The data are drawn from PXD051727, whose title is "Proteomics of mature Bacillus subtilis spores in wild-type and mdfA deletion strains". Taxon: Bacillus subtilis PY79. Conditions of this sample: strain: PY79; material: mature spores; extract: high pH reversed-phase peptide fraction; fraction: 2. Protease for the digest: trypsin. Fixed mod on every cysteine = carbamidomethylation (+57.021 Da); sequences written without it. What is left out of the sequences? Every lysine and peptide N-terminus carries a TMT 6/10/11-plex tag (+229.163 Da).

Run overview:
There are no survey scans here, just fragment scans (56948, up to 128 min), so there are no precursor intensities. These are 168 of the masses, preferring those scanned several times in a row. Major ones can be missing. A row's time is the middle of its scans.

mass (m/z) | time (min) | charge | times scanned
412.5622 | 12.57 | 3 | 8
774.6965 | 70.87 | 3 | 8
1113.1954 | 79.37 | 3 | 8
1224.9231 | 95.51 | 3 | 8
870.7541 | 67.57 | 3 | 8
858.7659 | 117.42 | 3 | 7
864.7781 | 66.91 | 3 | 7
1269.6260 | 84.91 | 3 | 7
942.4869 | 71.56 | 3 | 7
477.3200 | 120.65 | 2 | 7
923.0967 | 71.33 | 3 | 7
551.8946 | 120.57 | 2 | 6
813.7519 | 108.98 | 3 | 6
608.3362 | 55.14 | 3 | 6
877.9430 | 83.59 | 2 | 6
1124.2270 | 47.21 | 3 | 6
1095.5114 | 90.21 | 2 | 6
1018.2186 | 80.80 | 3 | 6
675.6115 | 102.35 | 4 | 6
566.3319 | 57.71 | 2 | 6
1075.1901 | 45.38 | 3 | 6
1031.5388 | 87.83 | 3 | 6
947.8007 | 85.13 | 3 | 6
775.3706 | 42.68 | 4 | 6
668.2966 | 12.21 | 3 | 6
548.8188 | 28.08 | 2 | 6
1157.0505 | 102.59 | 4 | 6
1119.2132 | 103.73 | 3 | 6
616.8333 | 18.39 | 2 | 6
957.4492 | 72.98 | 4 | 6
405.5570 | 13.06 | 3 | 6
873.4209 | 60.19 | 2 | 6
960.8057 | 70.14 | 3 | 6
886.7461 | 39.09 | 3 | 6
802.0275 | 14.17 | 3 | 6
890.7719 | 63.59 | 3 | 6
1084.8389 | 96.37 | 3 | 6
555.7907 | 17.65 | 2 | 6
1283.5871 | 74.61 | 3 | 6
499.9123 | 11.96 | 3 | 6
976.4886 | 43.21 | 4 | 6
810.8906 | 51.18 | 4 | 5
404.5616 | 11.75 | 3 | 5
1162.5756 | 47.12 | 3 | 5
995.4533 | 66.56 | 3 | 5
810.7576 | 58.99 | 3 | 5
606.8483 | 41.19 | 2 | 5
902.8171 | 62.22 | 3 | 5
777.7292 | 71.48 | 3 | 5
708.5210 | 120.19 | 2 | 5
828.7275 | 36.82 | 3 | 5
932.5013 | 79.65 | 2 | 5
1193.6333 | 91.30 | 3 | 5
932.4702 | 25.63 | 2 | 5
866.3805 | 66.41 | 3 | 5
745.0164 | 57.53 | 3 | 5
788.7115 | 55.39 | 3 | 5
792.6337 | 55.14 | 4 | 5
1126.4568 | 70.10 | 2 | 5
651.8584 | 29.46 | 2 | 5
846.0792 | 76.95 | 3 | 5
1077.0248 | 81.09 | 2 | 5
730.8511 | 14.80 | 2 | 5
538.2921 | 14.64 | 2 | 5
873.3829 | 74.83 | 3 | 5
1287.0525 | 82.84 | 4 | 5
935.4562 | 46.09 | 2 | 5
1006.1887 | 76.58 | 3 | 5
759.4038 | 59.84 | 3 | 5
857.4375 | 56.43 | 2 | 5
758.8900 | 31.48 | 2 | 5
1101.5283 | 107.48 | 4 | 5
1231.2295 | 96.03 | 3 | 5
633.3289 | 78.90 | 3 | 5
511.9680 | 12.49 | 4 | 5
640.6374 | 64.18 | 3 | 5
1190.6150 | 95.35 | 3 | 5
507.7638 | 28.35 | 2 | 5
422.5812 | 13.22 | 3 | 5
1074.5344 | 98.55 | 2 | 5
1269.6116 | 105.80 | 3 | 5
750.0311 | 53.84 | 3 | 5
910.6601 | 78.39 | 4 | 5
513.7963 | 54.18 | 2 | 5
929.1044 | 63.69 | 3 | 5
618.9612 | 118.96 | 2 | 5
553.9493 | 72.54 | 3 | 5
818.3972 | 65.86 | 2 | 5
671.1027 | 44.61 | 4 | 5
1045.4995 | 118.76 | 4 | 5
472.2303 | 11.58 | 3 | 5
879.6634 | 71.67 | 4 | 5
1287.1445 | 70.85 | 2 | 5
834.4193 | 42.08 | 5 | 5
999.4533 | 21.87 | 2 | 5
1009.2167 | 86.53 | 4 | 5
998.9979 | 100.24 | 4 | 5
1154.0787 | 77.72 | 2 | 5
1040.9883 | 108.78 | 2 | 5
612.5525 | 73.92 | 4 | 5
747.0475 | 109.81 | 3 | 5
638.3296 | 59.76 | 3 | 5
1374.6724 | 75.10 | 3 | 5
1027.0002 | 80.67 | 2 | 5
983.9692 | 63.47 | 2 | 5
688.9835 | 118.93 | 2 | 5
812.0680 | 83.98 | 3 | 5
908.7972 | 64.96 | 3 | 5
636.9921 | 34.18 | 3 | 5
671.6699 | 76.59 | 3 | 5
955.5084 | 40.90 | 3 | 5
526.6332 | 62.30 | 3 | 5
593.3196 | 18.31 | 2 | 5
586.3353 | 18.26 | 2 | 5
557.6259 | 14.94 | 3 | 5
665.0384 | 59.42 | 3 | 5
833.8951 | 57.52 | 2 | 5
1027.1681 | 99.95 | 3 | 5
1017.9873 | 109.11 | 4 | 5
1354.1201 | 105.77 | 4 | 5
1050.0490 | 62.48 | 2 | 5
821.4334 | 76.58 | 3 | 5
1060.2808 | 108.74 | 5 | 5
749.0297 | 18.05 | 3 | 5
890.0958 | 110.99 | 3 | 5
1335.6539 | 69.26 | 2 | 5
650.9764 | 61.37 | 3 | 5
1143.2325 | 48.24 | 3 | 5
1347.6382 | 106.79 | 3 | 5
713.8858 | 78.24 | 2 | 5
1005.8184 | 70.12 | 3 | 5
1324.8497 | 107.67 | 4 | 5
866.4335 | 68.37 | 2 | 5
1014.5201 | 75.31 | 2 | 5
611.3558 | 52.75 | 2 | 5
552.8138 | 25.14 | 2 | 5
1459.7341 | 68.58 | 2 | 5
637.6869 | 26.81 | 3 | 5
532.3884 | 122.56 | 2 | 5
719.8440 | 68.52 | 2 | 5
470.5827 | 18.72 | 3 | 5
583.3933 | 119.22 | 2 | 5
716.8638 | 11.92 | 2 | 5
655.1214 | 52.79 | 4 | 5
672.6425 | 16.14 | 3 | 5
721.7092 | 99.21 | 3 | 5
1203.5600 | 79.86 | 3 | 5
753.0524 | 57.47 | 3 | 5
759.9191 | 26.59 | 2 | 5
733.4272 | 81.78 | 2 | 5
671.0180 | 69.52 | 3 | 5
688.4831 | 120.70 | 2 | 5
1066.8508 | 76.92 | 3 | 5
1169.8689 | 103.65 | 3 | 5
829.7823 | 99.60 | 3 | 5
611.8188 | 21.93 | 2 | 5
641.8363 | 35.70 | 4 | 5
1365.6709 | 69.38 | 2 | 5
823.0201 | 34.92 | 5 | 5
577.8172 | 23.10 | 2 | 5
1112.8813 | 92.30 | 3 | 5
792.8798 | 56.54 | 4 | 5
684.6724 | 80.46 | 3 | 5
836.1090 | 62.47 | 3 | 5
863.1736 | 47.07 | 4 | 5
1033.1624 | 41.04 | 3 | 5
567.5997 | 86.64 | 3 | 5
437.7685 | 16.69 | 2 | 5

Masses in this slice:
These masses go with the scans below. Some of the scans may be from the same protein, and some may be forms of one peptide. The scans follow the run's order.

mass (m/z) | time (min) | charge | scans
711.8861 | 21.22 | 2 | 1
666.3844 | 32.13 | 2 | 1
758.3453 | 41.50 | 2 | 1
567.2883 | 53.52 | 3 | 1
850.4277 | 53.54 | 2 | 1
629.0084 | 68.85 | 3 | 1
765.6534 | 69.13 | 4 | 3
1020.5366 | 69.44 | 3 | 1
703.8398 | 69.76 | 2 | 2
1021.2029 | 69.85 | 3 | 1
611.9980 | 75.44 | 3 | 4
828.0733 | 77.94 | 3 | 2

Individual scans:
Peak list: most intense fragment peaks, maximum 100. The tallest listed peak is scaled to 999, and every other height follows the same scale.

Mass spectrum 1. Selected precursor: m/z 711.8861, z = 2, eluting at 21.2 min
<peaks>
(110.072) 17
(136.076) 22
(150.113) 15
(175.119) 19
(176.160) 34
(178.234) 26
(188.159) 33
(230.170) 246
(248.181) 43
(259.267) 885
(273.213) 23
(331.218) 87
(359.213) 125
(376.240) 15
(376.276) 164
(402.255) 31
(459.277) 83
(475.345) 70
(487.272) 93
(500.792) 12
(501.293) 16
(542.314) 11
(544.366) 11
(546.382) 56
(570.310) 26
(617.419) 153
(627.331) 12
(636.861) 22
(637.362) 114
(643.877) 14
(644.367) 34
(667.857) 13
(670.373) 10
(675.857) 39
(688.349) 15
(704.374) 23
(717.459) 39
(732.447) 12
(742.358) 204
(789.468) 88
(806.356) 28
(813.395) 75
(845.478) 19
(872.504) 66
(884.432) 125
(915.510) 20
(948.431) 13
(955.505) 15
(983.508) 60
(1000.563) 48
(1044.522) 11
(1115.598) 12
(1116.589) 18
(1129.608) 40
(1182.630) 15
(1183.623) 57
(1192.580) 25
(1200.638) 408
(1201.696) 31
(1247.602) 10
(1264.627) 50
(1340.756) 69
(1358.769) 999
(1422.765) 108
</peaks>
Leading candidate: EQM[Oxidation]GDAAVK, 0.99
From: Biotin carboxylase 1 (accC1, P49787)
Annotation:
ion	m/z
y1 +K	376.276
y2 +V	475.345
y3 +A	546.382
y4 +A	617.419
y5 +D	732.447
y6 +G	789.468
b1 +E	359.213
b2 +Q	487.272
b5 +M[Oxidation]GD	806.356
b7 +AA	948.431
y7-CH4SO	872.504
y8-CH4SO	1000.563
b3-CH4SO	570.310
b4-CH4SO	627.331
b5-CH4SO	742.358
b6-CH4SO	813.395
b7-CH4SO	884.432
a1	331.218
a2	459.277
p	1422.765
intact tag	230.170

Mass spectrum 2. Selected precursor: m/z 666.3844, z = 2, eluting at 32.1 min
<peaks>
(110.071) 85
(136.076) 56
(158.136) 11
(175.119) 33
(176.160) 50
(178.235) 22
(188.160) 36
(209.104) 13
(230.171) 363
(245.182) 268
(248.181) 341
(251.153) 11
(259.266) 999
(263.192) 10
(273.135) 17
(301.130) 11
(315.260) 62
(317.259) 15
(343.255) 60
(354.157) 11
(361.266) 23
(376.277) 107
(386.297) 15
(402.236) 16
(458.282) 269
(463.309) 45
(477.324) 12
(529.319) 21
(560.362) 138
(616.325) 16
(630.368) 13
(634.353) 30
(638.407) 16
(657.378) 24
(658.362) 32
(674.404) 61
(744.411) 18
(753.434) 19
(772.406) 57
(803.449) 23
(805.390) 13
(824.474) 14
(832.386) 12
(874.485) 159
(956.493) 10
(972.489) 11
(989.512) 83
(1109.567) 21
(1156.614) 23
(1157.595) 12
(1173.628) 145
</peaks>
Leading candidate: IN[Deamidated]AENPSK, 0.99
From: Biotin carboxylase 1 (accC1, P49787)
Annotation:
ion	m/z
y1 +K	376.277
y2 +S	463.309
y3 +P	560.362
y4 +N	674.404
y5 +E	803.449
y6 +A	874.485
y7 +N[Deamidated]	989.512
b1 +I	343.255
b2 +N[Deamidated]	458.282
b3 +A	529.319
b4 +E	658.362
b5 +N	772.406
b7 +PS	956.493
y7-NH3	972.489
a1	315.260
a4	630.368
a5	744.411
p-H2O(2+)	657.378
intact tag	230.171

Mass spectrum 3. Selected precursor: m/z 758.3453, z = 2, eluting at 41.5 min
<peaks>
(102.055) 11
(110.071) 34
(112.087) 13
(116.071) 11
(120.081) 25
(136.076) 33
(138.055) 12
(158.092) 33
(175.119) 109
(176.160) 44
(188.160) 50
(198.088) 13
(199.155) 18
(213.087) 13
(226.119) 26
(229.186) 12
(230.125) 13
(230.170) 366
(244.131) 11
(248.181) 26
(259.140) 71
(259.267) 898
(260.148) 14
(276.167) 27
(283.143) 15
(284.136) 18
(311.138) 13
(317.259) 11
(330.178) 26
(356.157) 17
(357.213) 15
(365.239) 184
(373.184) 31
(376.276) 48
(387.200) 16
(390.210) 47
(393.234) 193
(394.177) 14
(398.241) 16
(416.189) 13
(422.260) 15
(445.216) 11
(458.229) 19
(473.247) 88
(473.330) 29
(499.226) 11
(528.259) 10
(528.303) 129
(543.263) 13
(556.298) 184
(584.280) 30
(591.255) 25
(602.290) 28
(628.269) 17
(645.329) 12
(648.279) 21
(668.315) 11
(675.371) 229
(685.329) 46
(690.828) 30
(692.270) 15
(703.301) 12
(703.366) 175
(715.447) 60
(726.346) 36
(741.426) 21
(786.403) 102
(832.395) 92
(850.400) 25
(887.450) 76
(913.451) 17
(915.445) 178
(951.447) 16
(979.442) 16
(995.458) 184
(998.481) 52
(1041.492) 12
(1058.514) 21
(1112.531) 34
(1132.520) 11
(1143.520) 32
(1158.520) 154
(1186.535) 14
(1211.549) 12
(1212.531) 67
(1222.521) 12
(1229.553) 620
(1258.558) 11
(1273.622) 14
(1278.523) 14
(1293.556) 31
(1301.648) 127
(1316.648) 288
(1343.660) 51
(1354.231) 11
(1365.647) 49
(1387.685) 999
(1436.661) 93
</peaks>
Leading candidate: YYFM[Oxidation]EM[Oxidation]NTR, 0.99
From: Biotin carboxylase 1 (accC1, P49787)
Annotation:
ion	m/z
y1 +R	175.119
y2 +T	276.167
y3 +N	390.210
b1 +Y	393.234
b2 +Y	556.298
b3 +F	703.366
b4 +M[Oxidation]	850.400
b5 +E	979.442
y1-NH3	158.092
y2-NH3	259.140
y3-NH3	373.184
y4-CH4SO	473.247
y5-CH4SO	602.290
y5-H2O	648.279
b4-CH4SO	786.403
b4-H2O	832.395
b5-CH4SO	915.445
b7-H2O	1222.521
a1	365.239
a2	528.303
a3	675.371
a5	951.447
p-CH4SO(2+)	726.346
imm. E	102.055
imm. R-NH3	112.087
imm. F	120.081
imm. Y	136.076
intact tag	230.170

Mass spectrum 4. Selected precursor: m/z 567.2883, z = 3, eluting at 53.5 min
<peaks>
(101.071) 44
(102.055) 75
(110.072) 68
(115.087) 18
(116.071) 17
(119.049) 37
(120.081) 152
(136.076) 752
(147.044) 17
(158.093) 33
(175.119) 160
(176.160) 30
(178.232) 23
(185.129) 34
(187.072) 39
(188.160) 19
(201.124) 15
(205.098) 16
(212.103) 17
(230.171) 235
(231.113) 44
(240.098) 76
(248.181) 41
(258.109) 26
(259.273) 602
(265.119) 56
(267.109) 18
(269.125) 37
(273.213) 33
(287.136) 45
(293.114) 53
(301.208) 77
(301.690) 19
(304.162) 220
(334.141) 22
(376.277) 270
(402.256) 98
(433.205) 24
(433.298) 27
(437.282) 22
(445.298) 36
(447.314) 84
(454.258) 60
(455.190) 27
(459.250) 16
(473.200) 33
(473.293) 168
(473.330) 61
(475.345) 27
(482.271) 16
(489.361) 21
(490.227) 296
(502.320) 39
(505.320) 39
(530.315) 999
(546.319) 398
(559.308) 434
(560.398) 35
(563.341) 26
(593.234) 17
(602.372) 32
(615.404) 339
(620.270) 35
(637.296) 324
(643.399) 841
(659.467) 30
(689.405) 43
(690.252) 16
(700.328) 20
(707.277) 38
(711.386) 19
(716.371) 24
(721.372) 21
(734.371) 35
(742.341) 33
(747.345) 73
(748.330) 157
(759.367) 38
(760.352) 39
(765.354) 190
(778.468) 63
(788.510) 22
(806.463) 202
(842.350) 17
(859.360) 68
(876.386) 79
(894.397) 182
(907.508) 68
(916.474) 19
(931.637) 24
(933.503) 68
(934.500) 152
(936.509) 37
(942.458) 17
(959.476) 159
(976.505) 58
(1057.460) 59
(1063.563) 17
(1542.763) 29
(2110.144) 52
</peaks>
Leading candidate: ATAGLYEQFGEER, 0.99
From: 2-oxoisovalerate dehydrogenase subunit beta (bfmBAB, P37941)
Annotation:
ion	m/z
y1 +R	175.119
y2 +E	304.162
y3 +E	433.205
y4 +G	490.227
y5 +F	637.296
y6 +Q	765.354
y7 +E	894.397
y8 +Y	1057.460
y12(2+)	700.328
b1 +A	301.208
b2 +T	402.256
b3 +A	473.293
b4 +G	530.315
b5 +L	643.399
b6 +Y	806.463
b8 +EQ	1063.563
y1-NH3	158.093
y2-NH3	287.136
y4-NH3	473.200
y5-NH3	620.270
y6-H2O	747.345
y6-NH3	748.330
y7-H2O	876.386
a1	273.213
a3	445.298
a4	502.320
a5	615.404
a6	778.468
internal GE	187.072
internal FG	205.098
internal EQ-H2O	240.098
internal EQ	258.109
internal YE-CO	265.119
internal YE	293.114
internal FGE	334.141
imm. Q	101.071
imm. E	102.055
imm. F	120.081
imm. Y	136.076
intact tag	230.171

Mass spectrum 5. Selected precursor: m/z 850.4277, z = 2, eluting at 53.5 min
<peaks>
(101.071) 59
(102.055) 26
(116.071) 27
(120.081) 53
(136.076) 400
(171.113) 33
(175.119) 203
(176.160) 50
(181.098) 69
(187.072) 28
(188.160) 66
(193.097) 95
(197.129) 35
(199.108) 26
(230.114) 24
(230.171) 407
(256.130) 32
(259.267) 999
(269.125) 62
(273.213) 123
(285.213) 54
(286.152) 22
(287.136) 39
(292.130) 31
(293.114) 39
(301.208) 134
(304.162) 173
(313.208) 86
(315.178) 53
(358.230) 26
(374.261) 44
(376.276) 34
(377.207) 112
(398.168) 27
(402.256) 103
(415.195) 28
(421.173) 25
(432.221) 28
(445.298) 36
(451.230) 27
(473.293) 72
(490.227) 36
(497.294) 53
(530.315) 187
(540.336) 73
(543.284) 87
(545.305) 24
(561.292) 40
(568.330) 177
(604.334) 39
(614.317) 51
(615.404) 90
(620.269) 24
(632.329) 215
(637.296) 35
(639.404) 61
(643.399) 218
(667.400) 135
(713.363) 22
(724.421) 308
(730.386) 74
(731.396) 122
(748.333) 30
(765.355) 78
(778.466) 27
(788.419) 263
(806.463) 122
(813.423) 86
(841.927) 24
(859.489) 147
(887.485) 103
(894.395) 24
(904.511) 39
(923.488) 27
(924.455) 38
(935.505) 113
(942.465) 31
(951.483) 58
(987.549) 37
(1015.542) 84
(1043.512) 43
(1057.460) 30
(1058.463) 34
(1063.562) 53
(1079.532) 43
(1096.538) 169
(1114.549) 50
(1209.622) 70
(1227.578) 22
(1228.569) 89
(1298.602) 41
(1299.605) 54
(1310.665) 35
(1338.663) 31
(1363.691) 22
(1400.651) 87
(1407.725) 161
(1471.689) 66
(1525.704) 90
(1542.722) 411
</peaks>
Same neutral mass as scan 4, in a different charge state and at about the same time. The peaks in common include scan 4's b8, y1, y2, y4, y5, y6, y7 and y8.
Leading candidate: ATAGLYEQFGEER, 0.99
From: 2-oxoisovalerate dehydrogenase subunit beta (bfmBAB, P37941)
Annotation:
ion	m/z
y1 +R	175.119
y2 +E	304.162
y4 +GE	490.227
y5 +F	637.296
y6 +Q	765.355
y7 +E	894.395
y8 +Y	1057.460
y11 +AGL	1298.602
b1 +A	301.208
b2 +T	402.256
b3 +A	473.293
b4 +G	530.315
b5 +L	643.399
b6 +Y	806.463
b7 +E	935.505
b8 +Q	1063.562
y2-H2O	286.152
y2-NH3	287.136
y3-H2O	415.195
y5-NH3	620.269
y6-NH3	748.333
a1	273.213
a2	374.261
a3	445.298
a5	615.404
a6	778.466
internal TAG	230.114
internal YEQ	421.173
imm. Q	101.071
imm. E	102.055
imm. F	120.081
imm. Y	136.076
intact tag	230.171
y8 13C	1058.463
y11 13C	1299.605

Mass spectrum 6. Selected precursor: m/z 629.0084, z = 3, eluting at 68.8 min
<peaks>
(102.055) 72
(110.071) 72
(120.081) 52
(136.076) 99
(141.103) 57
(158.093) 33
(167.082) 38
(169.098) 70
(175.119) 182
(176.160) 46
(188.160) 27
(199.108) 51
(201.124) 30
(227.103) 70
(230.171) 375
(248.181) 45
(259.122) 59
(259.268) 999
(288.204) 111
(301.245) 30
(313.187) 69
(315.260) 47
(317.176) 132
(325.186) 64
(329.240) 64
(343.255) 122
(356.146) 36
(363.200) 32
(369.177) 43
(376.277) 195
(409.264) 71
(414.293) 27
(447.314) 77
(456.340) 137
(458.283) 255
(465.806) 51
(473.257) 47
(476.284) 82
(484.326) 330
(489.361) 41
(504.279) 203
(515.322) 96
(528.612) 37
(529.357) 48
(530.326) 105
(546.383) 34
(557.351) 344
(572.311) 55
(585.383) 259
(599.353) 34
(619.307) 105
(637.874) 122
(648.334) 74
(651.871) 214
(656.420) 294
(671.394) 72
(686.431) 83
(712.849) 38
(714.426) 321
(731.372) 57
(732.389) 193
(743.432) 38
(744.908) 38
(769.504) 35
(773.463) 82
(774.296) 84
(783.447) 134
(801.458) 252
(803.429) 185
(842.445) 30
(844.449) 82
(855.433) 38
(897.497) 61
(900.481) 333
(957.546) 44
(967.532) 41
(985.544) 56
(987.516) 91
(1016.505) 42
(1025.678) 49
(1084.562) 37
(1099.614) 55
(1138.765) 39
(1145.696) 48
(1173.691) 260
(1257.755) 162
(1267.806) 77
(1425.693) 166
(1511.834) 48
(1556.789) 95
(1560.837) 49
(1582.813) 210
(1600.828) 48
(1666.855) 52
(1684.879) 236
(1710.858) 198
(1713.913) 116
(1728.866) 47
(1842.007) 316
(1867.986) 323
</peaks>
Leading candidate: LLEESPSPALDSEIR, 0.99
From: Biotin carboxylase 1 (accC1, P49787)
Annotation:
ion	m/z
y1 +R	175.119
y2 +I	288.204
y4 +SE	504.279
y5 +D	619.307
y6 +L	732.389
y7 +A	803.429
y8 +P	900.481
y9 +S	987.516
y10 +P	1084.562
b1 +L	343.255
b2 +L	456.340
b3 +E	585.383
b4 +E	714.426
b5 +S	801.458
b7 +PS	985.544
y1-NH3	158.093
b5-H2O	783.447
b7-H2O	967.532
a1	315.260
a4	686.431
a5	773.463
a7	957.546
internal SPSP	369.177
imm. E	102.055
intact tag	230.171

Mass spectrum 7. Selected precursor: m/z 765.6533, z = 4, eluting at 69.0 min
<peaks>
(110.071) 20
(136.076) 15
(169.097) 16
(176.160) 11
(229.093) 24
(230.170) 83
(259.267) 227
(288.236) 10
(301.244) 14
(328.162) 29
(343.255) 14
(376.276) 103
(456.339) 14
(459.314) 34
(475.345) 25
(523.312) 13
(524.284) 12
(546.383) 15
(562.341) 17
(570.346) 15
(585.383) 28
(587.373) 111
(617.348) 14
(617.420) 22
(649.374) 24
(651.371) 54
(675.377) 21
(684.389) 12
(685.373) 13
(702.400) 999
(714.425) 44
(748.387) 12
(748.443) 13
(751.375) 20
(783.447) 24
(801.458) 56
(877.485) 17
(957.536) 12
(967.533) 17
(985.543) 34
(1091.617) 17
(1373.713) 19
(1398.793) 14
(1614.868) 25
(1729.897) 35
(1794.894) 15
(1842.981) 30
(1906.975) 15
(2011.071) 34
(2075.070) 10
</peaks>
Compared with scan 1, the neutral mass is about 1636.83 Da heavier. Shared peaks include scan 1's y1, y2, y3 and y4.
Leading candidate: LLEESPSPALDSEIREQM[Oxidation]GDAAVK, 0.90
From: Biotin carboxylase 1 (accC1, P49787)
Annotation:
ion	m/z
y1 +K	376.276
y2 +V	475.345
y3 +A	546.383
y4 +A	617.420
y15	1906.975
y17 +PA	2075.070
b1 +L	343.255
b2 +L	456.339
b3 +E	585.383
b4 +E	714.425
b5 +S	801.458
b7 +PS	985.543
y11-CH4SO	1398.793
y13-CH4SO	1614.868
y14-CH4SO	1729.897
y15-CH4SO	1842.981
y17-CH4SO	2011.071
b5-H2O	783.447
b7-H2O	967.533
intact tag	230.170

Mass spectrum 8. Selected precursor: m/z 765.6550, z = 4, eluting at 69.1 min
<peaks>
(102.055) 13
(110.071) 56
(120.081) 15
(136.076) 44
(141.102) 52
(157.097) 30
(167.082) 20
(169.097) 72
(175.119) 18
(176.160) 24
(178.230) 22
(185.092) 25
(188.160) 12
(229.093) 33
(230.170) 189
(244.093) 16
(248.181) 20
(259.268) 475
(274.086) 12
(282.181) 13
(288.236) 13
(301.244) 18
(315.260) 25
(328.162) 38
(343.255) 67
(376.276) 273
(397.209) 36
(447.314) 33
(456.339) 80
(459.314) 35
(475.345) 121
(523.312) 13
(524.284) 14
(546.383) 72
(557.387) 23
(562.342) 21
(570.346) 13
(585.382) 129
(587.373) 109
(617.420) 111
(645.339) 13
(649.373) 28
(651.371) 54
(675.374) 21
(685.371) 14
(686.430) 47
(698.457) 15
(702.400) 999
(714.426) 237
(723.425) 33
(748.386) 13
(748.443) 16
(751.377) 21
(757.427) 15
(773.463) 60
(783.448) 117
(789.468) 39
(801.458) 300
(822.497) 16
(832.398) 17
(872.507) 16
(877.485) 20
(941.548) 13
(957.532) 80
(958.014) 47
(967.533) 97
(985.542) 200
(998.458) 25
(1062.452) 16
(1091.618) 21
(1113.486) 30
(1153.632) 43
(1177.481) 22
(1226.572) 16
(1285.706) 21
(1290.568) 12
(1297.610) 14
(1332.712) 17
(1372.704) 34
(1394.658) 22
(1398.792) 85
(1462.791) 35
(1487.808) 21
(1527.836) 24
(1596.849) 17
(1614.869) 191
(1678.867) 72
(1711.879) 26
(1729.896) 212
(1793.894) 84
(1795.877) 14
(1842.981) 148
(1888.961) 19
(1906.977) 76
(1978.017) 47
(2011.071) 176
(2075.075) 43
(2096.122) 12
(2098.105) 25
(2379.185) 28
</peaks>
Same precursor as scan 7 and at about the same time. The peaks in common include scan 7's b5, b7, y1, y2, y3, y4, y15 and y17.
Leading candidate: LLEESPSPALDSEIREQM[Oxidation]GDAAVK, 0.99
From: Biotin carboxylase 1 (accC1, P49787)
Annotation:
ion	m/z
y1 +K	376.276
y2 +V	475.345
y3 +A	546.383
y4 +A	617.420
y6 +GD	789.468
y11	1462.791
y13 +SE	1678.867
y14 +D	1793.894
y15 +L	1906.977
y16 +A	1978.017
y17 +P	2075.075
b1 +L	343.255
b2 +L	456.339
b3 +E	585.382
b4 +E	714.426
b5 +S	801.458
b7 +PS	985.542
b9 +PA	1153.632
y7-CH4SO	872.507
y10-CH4SO	1285.706
y11-CH4SO	1398.792
y12-CH4SO	1527.836
y13-CH4SO	1614.869
y14-CH4SO	1729.896
y15-CH4SO	1842.981
y15-H2O	1888.961
y17-CH4SO	2011.071
y18-CH4SO	2098.105
b5-H2O	783.448
b7-H2O	967.533
b20-CH4SO	2379.185
a1	315.260
a3	557.387
a4	686.430
a5	773.463
internal GDA	244.093
internal PAL	282.181
internal PALD	397.209
imm. E	102.055
intact tag	230.170

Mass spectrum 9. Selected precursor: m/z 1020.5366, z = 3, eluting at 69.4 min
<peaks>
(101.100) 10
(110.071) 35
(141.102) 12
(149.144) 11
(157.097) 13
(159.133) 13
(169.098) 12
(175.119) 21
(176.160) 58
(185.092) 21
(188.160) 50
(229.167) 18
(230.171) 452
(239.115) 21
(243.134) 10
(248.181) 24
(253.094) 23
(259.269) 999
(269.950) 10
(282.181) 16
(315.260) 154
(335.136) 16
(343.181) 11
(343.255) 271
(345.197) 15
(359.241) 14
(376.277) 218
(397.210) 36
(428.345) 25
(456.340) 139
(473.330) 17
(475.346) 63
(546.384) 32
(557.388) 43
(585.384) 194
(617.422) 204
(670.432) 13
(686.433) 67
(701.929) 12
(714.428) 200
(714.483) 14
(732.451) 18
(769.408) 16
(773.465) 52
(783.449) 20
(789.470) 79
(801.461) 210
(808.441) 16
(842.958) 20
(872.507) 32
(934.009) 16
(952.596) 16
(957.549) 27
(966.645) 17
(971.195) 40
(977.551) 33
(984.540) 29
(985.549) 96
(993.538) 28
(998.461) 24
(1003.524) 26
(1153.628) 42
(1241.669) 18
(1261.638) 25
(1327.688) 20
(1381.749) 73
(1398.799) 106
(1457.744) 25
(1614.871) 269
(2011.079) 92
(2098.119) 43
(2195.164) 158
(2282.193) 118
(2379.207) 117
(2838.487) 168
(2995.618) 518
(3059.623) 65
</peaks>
The same neutral mass as scan 8, at another charge and at about the same time. Recurring here: scan 8's b5, b7, b9, y1, y2, y3, y4 and y6.
Leading candidate: LLEESPSPALDSEIREQM[Oxidation]GDAAVK, 0.99
From: Biotin carboxylase 1 (accC1, P49787)
Annotation:
ion	m/z
y1 +K	376.277
y2 +V	475.346
y3 +A	546.384
y4 +A	617.422
y5 +D	732.451
y6 +G	789.470
b1 +L	343.255
b2 +L	456.340
b3 +E	585.384
b4 +E	714.428
b5 +S	801.461
b7 +PS	985.549
b9 +PA	1153.628
b11 +LD	1381.749
b15(2+)	934.009
y7-CH4SO	872.507
y11-CH4SO	1398.799
y13-CH4SO	1614.871
y17-CH4SO	2011.079
y18-CH4SO	2098.119
y19-CH4SO	2195.164
y20-CH4SO	2282.193
b5-H2O	783.449
b20-CH4SO	2379.207
a1	315.260
a2	428.345
a3	557.388
a4	686.433
a5	773.465
a7	957.549
p	3059.623
internal PAL	282.181
internal PALD	397.210
intact tag	230.171

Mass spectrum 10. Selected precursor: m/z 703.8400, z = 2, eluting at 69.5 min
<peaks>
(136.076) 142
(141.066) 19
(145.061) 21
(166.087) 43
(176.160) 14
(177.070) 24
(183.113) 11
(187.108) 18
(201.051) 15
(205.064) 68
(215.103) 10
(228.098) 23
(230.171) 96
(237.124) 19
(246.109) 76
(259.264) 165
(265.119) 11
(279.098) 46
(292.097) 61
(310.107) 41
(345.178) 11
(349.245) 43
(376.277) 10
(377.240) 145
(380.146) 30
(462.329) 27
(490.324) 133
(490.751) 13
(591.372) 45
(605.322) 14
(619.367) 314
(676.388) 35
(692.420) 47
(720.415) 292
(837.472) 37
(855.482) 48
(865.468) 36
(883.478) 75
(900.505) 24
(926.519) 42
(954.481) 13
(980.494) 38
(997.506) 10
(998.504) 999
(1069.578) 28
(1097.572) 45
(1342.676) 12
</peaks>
Leading candidate: FLETYDVM[Oxidation]GS, 0.99
From: Biotin carboxylase 1 (accC1, P49787)
Annotation:
ion	m/z
y3 +M[Oxidation]GS	310.107
b1 +F	377.240
b2 +L	490.324
b3 +E	619.367
b4 +T	720.415
b5 +Y	883.478
b6 +D	998.504
b7 +V	1097.572
y2-H2O	145.061
y3-CH4SO	246.109
y3-H2O	292.097
y4-CH4SO	345.178
b5-H2O	865.468
b6-H2O	980.494
a1	349.245
a2	462.329
a3	591.372
a4	692.420
a5	855.482
a7	1069.578
internal M[Oxidation]G-CO	177.070
internal DV-CO	187.108
internal M[Oxidation]G	205.064
internal DV	215.103
internal TY-CO	237.124
internal TY	265.119
internal YD	279.098
internal TYD	380.146
imm. Y	136.076
intact tag	230.171

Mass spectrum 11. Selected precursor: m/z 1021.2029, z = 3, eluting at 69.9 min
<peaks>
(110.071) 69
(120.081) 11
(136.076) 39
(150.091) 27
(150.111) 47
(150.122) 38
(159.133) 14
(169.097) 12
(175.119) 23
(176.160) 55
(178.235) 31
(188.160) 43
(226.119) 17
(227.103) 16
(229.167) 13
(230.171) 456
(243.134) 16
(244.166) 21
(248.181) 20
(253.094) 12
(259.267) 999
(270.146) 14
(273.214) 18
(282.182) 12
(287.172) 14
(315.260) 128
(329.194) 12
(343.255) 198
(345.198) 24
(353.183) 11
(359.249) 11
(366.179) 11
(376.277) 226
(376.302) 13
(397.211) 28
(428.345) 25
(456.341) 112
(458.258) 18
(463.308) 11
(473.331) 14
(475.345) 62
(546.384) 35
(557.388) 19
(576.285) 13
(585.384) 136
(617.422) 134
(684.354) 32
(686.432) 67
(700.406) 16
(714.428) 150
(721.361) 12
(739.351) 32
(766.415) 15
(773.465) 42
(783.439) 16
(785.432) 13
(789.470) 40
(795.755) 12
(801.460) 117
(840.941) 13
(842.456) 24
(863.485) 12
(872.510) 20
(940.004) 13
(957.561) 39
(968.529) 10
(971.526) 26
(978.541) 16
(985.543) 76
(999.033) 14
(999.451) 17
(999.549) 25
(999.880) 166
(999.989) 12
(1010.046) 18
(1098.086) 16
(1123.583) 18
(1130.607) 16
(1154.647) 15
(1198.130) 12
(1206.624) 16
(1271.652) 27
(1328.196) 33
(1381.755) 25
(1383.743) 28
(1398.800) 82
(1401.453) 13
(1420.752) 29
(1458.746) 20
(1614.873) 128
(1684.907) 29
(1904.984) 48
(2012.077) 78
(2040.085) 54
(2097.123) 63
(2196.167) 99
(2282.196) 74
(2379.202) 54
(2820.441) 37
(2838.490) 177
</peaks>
Leading candidate: LLEESPSPALDSEIREQM[Oxidation]GDAAVK isolated at M+2, 0.90; or LLEESPSPALDSEIREQ[Deamidated]M[Oxidation]GDAAVK isolated at M+1, 0.10
The 1 Da shift has two readings: isotope or deamidation.
From: Biotin carboxylase 1 (accC1, P49787)
Annotation (best match):
ion	m/z
y1 +K	376.277
y2 +V	475.345
y3 +A	546.384
y4 +A	617.422
y6 +GD	789.470
b1 +L	343.255
b2 +L	456.341
b3 +E	585.384
b4 +E	714.428
b5 +S	801.460
b7 +PS	985.543
b11	1381.755
y1-NH3	359.249
y7-CH4SO	872.510
y11-CH4SO	1398.800
y13-CH4SO	1614.873
y20-CH4SO	2282.196
b20-CH4SO	2379.202
a1	315.260
a2	428.345
a3	557.388
a4	686.432
a5	773.465
internal PAL	282.182
internal PSPA	353.183
internal PALD	397.211
intact tag	230.171

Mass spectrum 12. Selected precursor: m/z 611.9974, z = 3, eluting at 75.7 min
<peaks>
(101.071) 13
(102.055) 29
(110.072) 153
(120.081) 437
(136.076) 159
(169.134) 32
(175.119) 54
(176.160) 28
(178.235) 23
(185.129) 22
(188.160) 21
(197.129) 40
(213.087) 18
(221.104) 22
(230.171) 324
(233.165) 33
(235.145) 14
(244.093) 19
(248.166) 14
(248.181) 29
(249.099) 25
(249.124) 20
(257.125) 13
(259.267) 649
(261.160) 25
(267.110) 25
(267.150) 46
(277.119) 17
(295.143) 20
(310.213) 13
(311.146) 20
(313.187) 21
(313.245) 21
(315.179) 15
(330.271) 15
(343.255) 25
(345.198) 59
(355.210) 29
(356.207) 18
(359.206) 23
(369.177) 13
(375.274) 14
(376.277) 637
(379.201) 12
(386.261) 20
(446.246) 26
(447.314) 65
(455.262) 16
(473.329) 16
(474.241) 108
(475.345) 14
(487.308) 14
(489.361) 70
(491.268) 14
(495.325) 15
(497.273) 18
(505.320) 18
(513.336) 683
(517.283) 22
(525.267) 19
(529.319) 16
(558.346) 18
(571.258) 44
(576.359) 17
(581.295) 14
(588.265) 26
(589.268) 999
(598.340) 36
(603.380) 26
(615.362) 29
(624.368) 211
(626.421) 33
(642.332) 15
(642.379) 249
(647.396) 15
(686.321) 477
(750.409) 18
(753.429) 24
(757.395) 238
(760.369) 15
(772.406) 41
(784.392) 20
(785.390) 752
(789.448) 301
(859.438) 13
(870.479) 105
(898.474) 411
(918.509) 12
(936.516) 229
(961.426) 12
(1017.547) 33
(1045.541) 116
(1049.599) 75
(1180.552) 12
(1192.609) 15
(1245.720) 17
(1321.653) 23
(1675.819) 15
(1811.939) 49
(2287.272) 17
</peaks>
Leading candidate: DEDPVLFFEHK, 0.99
From: 2-oxoisovalerate dehydrogenase subunit beta (bfmBAB, P37941)
Annotation:
ion	m/z
y1 +K	376.277
y2 +H	513.336
y3 +E	642.379
y4 +F	789.448
y5 +F	936.516
y6 +L	1049.599
y8 +PV	1245.720
b1 +D	345.198
b2 +E	474.241
b3 +D	589.268
b4 +P	686.321
b5 +V	785.390
b6 +L	898.474
b7 +F	1045.541
b8 +F	1192.609
b9 +E	1321.653
y2-H2O	495.325
y3-H2O	624.368
y5-H2O	918.509
b3-H2O	571.258
a2	446.246
a5	757.395
a6	870.479
a7	1017.547
internal PV-CO	169.134
internal PV	197.129
internal DP	213.087
internal LF-CO	233.165
internal EH-H2O	249.099
internal FE-CO	249.124
internal LF	261.160
internal EH	267.110
internal FF-CO	267.150
internal FE	277.119
internal FF	295.143
internal PVL	310.213
imm. E	102.055
imm. H	110.072
imm. F	120.081
intact tag	230.171

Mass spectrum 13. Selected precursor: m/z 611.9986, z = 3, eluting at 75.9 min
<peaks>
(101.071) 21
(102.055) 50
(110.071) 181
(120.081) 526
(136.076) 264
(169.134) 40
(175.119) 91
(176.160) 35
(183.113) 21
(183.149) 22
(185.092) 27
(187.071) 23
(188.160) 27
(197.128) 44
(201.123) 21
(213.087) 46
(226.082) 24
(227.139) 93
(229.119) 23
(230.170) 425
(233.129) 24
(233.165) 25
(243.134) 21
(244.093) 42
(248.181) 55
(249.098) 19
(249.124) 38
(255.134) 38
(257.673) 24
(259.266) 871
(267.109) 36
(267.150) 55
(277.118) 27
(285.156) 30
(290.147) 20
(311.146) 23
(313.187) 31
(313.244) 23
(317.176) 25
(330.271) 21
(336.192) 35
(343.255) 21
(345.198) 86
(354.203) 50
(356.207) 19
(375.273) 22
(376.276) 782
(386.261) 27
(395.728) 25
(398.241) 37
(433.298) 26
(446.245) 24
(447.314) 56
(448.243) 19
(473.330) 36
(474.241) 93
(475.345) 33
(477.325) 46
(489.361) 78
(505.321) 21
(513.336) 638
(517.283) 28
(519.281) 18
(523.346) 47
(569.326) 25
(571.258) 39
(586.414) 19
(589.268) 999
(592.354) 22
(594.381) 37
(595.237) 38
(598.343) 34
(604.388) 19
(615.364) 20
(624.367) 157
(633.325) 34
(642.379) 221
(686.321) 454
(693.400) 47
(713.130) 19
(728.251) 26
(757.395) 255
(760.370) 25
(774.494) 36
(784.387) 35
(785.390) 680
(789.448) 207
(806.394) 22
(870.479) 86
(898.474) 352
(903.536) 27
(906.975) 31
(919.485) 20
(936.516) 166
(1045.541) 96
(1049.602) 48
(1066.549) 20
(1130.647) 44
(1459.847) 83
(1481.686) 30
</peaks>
Same precursor as scan 12 and at about the same time. The peaks in common include that scan's b6, b7, y1, y2, y3, y4, y5 and y6.
Leading candidate: DEDPVLFFEHK, 0.99
From: 2-oxoisovalerate dehydrogenase subunit beta (bfmBAB, P37941)
Annotation:
ion	m/z
y1 +K	376.276
y2 +H	513.336
y3 +E	642.379
y4 +F	789.448
y5 +F	936.516
y6 +L	1049.602
b1 +D	345.198
b2 +E	474.241
b3 +D	589.268
b4 +P	686.321
b5 +V	785.390
b6 +L	898.474
b7 +F	1045.541
y3-H2O	624.367
y5-NH3	919.485
b3-H2O	571.258
a2	446.245
a5	757.395
a6	870.479
internal PV-CO	169.134
internal DP-CO	185.092
internal PV	197.128
internal DP	213.087
internal EH-H2O	249.098
internal FE-CO	249.124
internal EH	267.109
internal FE	277.118
imm. E	102.055
imm. H	110.071
imm. F	120.081
intact tag	230.170

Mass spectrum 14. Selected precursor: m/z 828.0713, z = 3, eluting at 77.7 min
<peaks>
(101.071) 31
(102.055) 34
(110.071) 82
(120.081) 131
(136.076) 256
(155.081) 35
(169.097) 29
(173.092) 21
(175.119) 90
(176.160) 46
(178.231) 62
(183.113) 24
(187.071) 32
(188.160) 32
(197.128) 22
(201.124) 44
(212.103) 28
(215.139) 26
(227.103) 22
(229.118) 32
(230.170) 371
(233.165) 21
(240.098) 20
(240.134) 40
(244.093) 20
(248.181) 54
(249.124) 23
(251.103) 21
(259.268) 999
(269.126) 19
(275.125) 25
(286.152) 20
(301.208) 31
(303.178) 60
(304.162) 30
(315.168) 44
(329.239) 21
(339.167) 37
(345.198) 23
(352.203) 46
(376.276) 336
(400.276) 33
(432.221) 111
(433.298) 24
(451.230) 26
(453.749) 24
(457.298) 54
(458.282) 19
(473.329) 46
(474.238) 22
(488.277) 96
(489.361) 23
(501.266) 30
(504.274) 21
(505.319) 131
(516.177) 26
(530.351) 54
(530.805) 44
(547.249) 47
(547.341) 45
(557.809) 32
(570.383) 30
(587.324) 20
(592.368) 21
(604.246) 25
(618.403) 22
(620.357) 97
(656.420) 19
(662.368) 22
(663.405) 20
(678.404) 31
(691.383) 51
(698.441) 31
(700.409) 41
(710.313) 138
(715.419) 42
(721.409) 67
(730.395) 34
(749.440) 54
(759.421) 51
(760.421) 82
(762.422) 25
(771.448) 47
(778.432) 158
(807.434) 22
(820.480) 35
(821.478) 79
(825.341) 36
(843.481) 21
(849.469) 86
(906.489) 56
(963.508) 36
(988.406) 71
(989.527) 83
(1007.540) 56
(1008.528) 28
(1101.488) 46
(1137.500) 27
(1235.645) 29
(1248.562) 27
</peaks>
Leading candidate: AVGYTGAGTVEFIYDYNEQR, 0.99
From: Biotin carboxylase 1 (accC1, P49787)
Annotation:
ion	m/z
y1 +R	175.119
y2 +Q	303.178
y3 +E	432.221
b1 +A	301.208
b2 +V	400.276
b3 +G	457.298
b4 +Y	620.357
b5 +T	721.409
b6 +G	778.432
b7 +A	849.469
b8 +G	906.489
b9 +T	1007.540
b11 +VE	1235.645
y2-NH3	286.152
b6-H2O	760.421
b9-H2O	989.527
a4	592.368
a7	821.478
imm. Q	101.071
imm. E	102.055
imm. F	120.081
imm. Y	136.076
intact tag	230.170

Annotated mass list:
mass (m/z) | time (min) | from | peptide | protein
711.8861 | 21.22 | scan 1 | EQM[Oxidation]GDAAVK | accC1
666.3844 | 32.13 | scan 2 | IN[Deamidated]AENPSK | accC1
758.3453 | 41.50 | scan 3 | YYFM[Oxidation]EM[Oxidation]NTR | accC1
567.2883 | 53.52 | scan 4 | ATAGLYEQFGEER | bfmBAB
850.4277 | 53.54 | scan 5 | ATAGLYEQFGEER | bfmBAB
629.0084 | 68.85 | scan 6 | LLEESPSPALDSEIR | accC1
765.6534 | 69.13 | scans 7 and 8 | LLEESPSPALDSEIREQM[Oxidation]GDAAVK | accC1
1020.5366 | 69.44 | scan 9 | LLEESPSPALDSEIREQM[Oxidation]GDAAVK | accC1
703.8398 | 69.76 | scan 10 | FLETYDVM[Oxidation]GS | accC1
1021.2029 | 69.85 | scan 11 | LLEESPSPALDSEIREQM[Oxidation]GDAAVK isolated at M+2 | accC1
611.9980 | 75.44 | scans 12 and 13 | DEDPVLFFEHK | bfmBAB
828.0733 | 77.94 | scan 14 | AVGYTGAGTVEFIYDYNEQR | accC1

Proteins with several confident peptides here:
- Scans 1, 2, 3, 6, 7, 8, 9, 10, 11 and 14: 7 peptides of Biotin carboxylase 1 (accC1, P49787). These scans cover residues 238-261, 265-293, 340-347 and 441-450 of its 450 residues.
- Scans 4, 5, 12 and 13: 2 peptides of 2-oxoisovalerate dehydrogenase subunit beta (bfmBAB, P37941). These scans cover residues 40-52 and 164-174 of its 327 residues.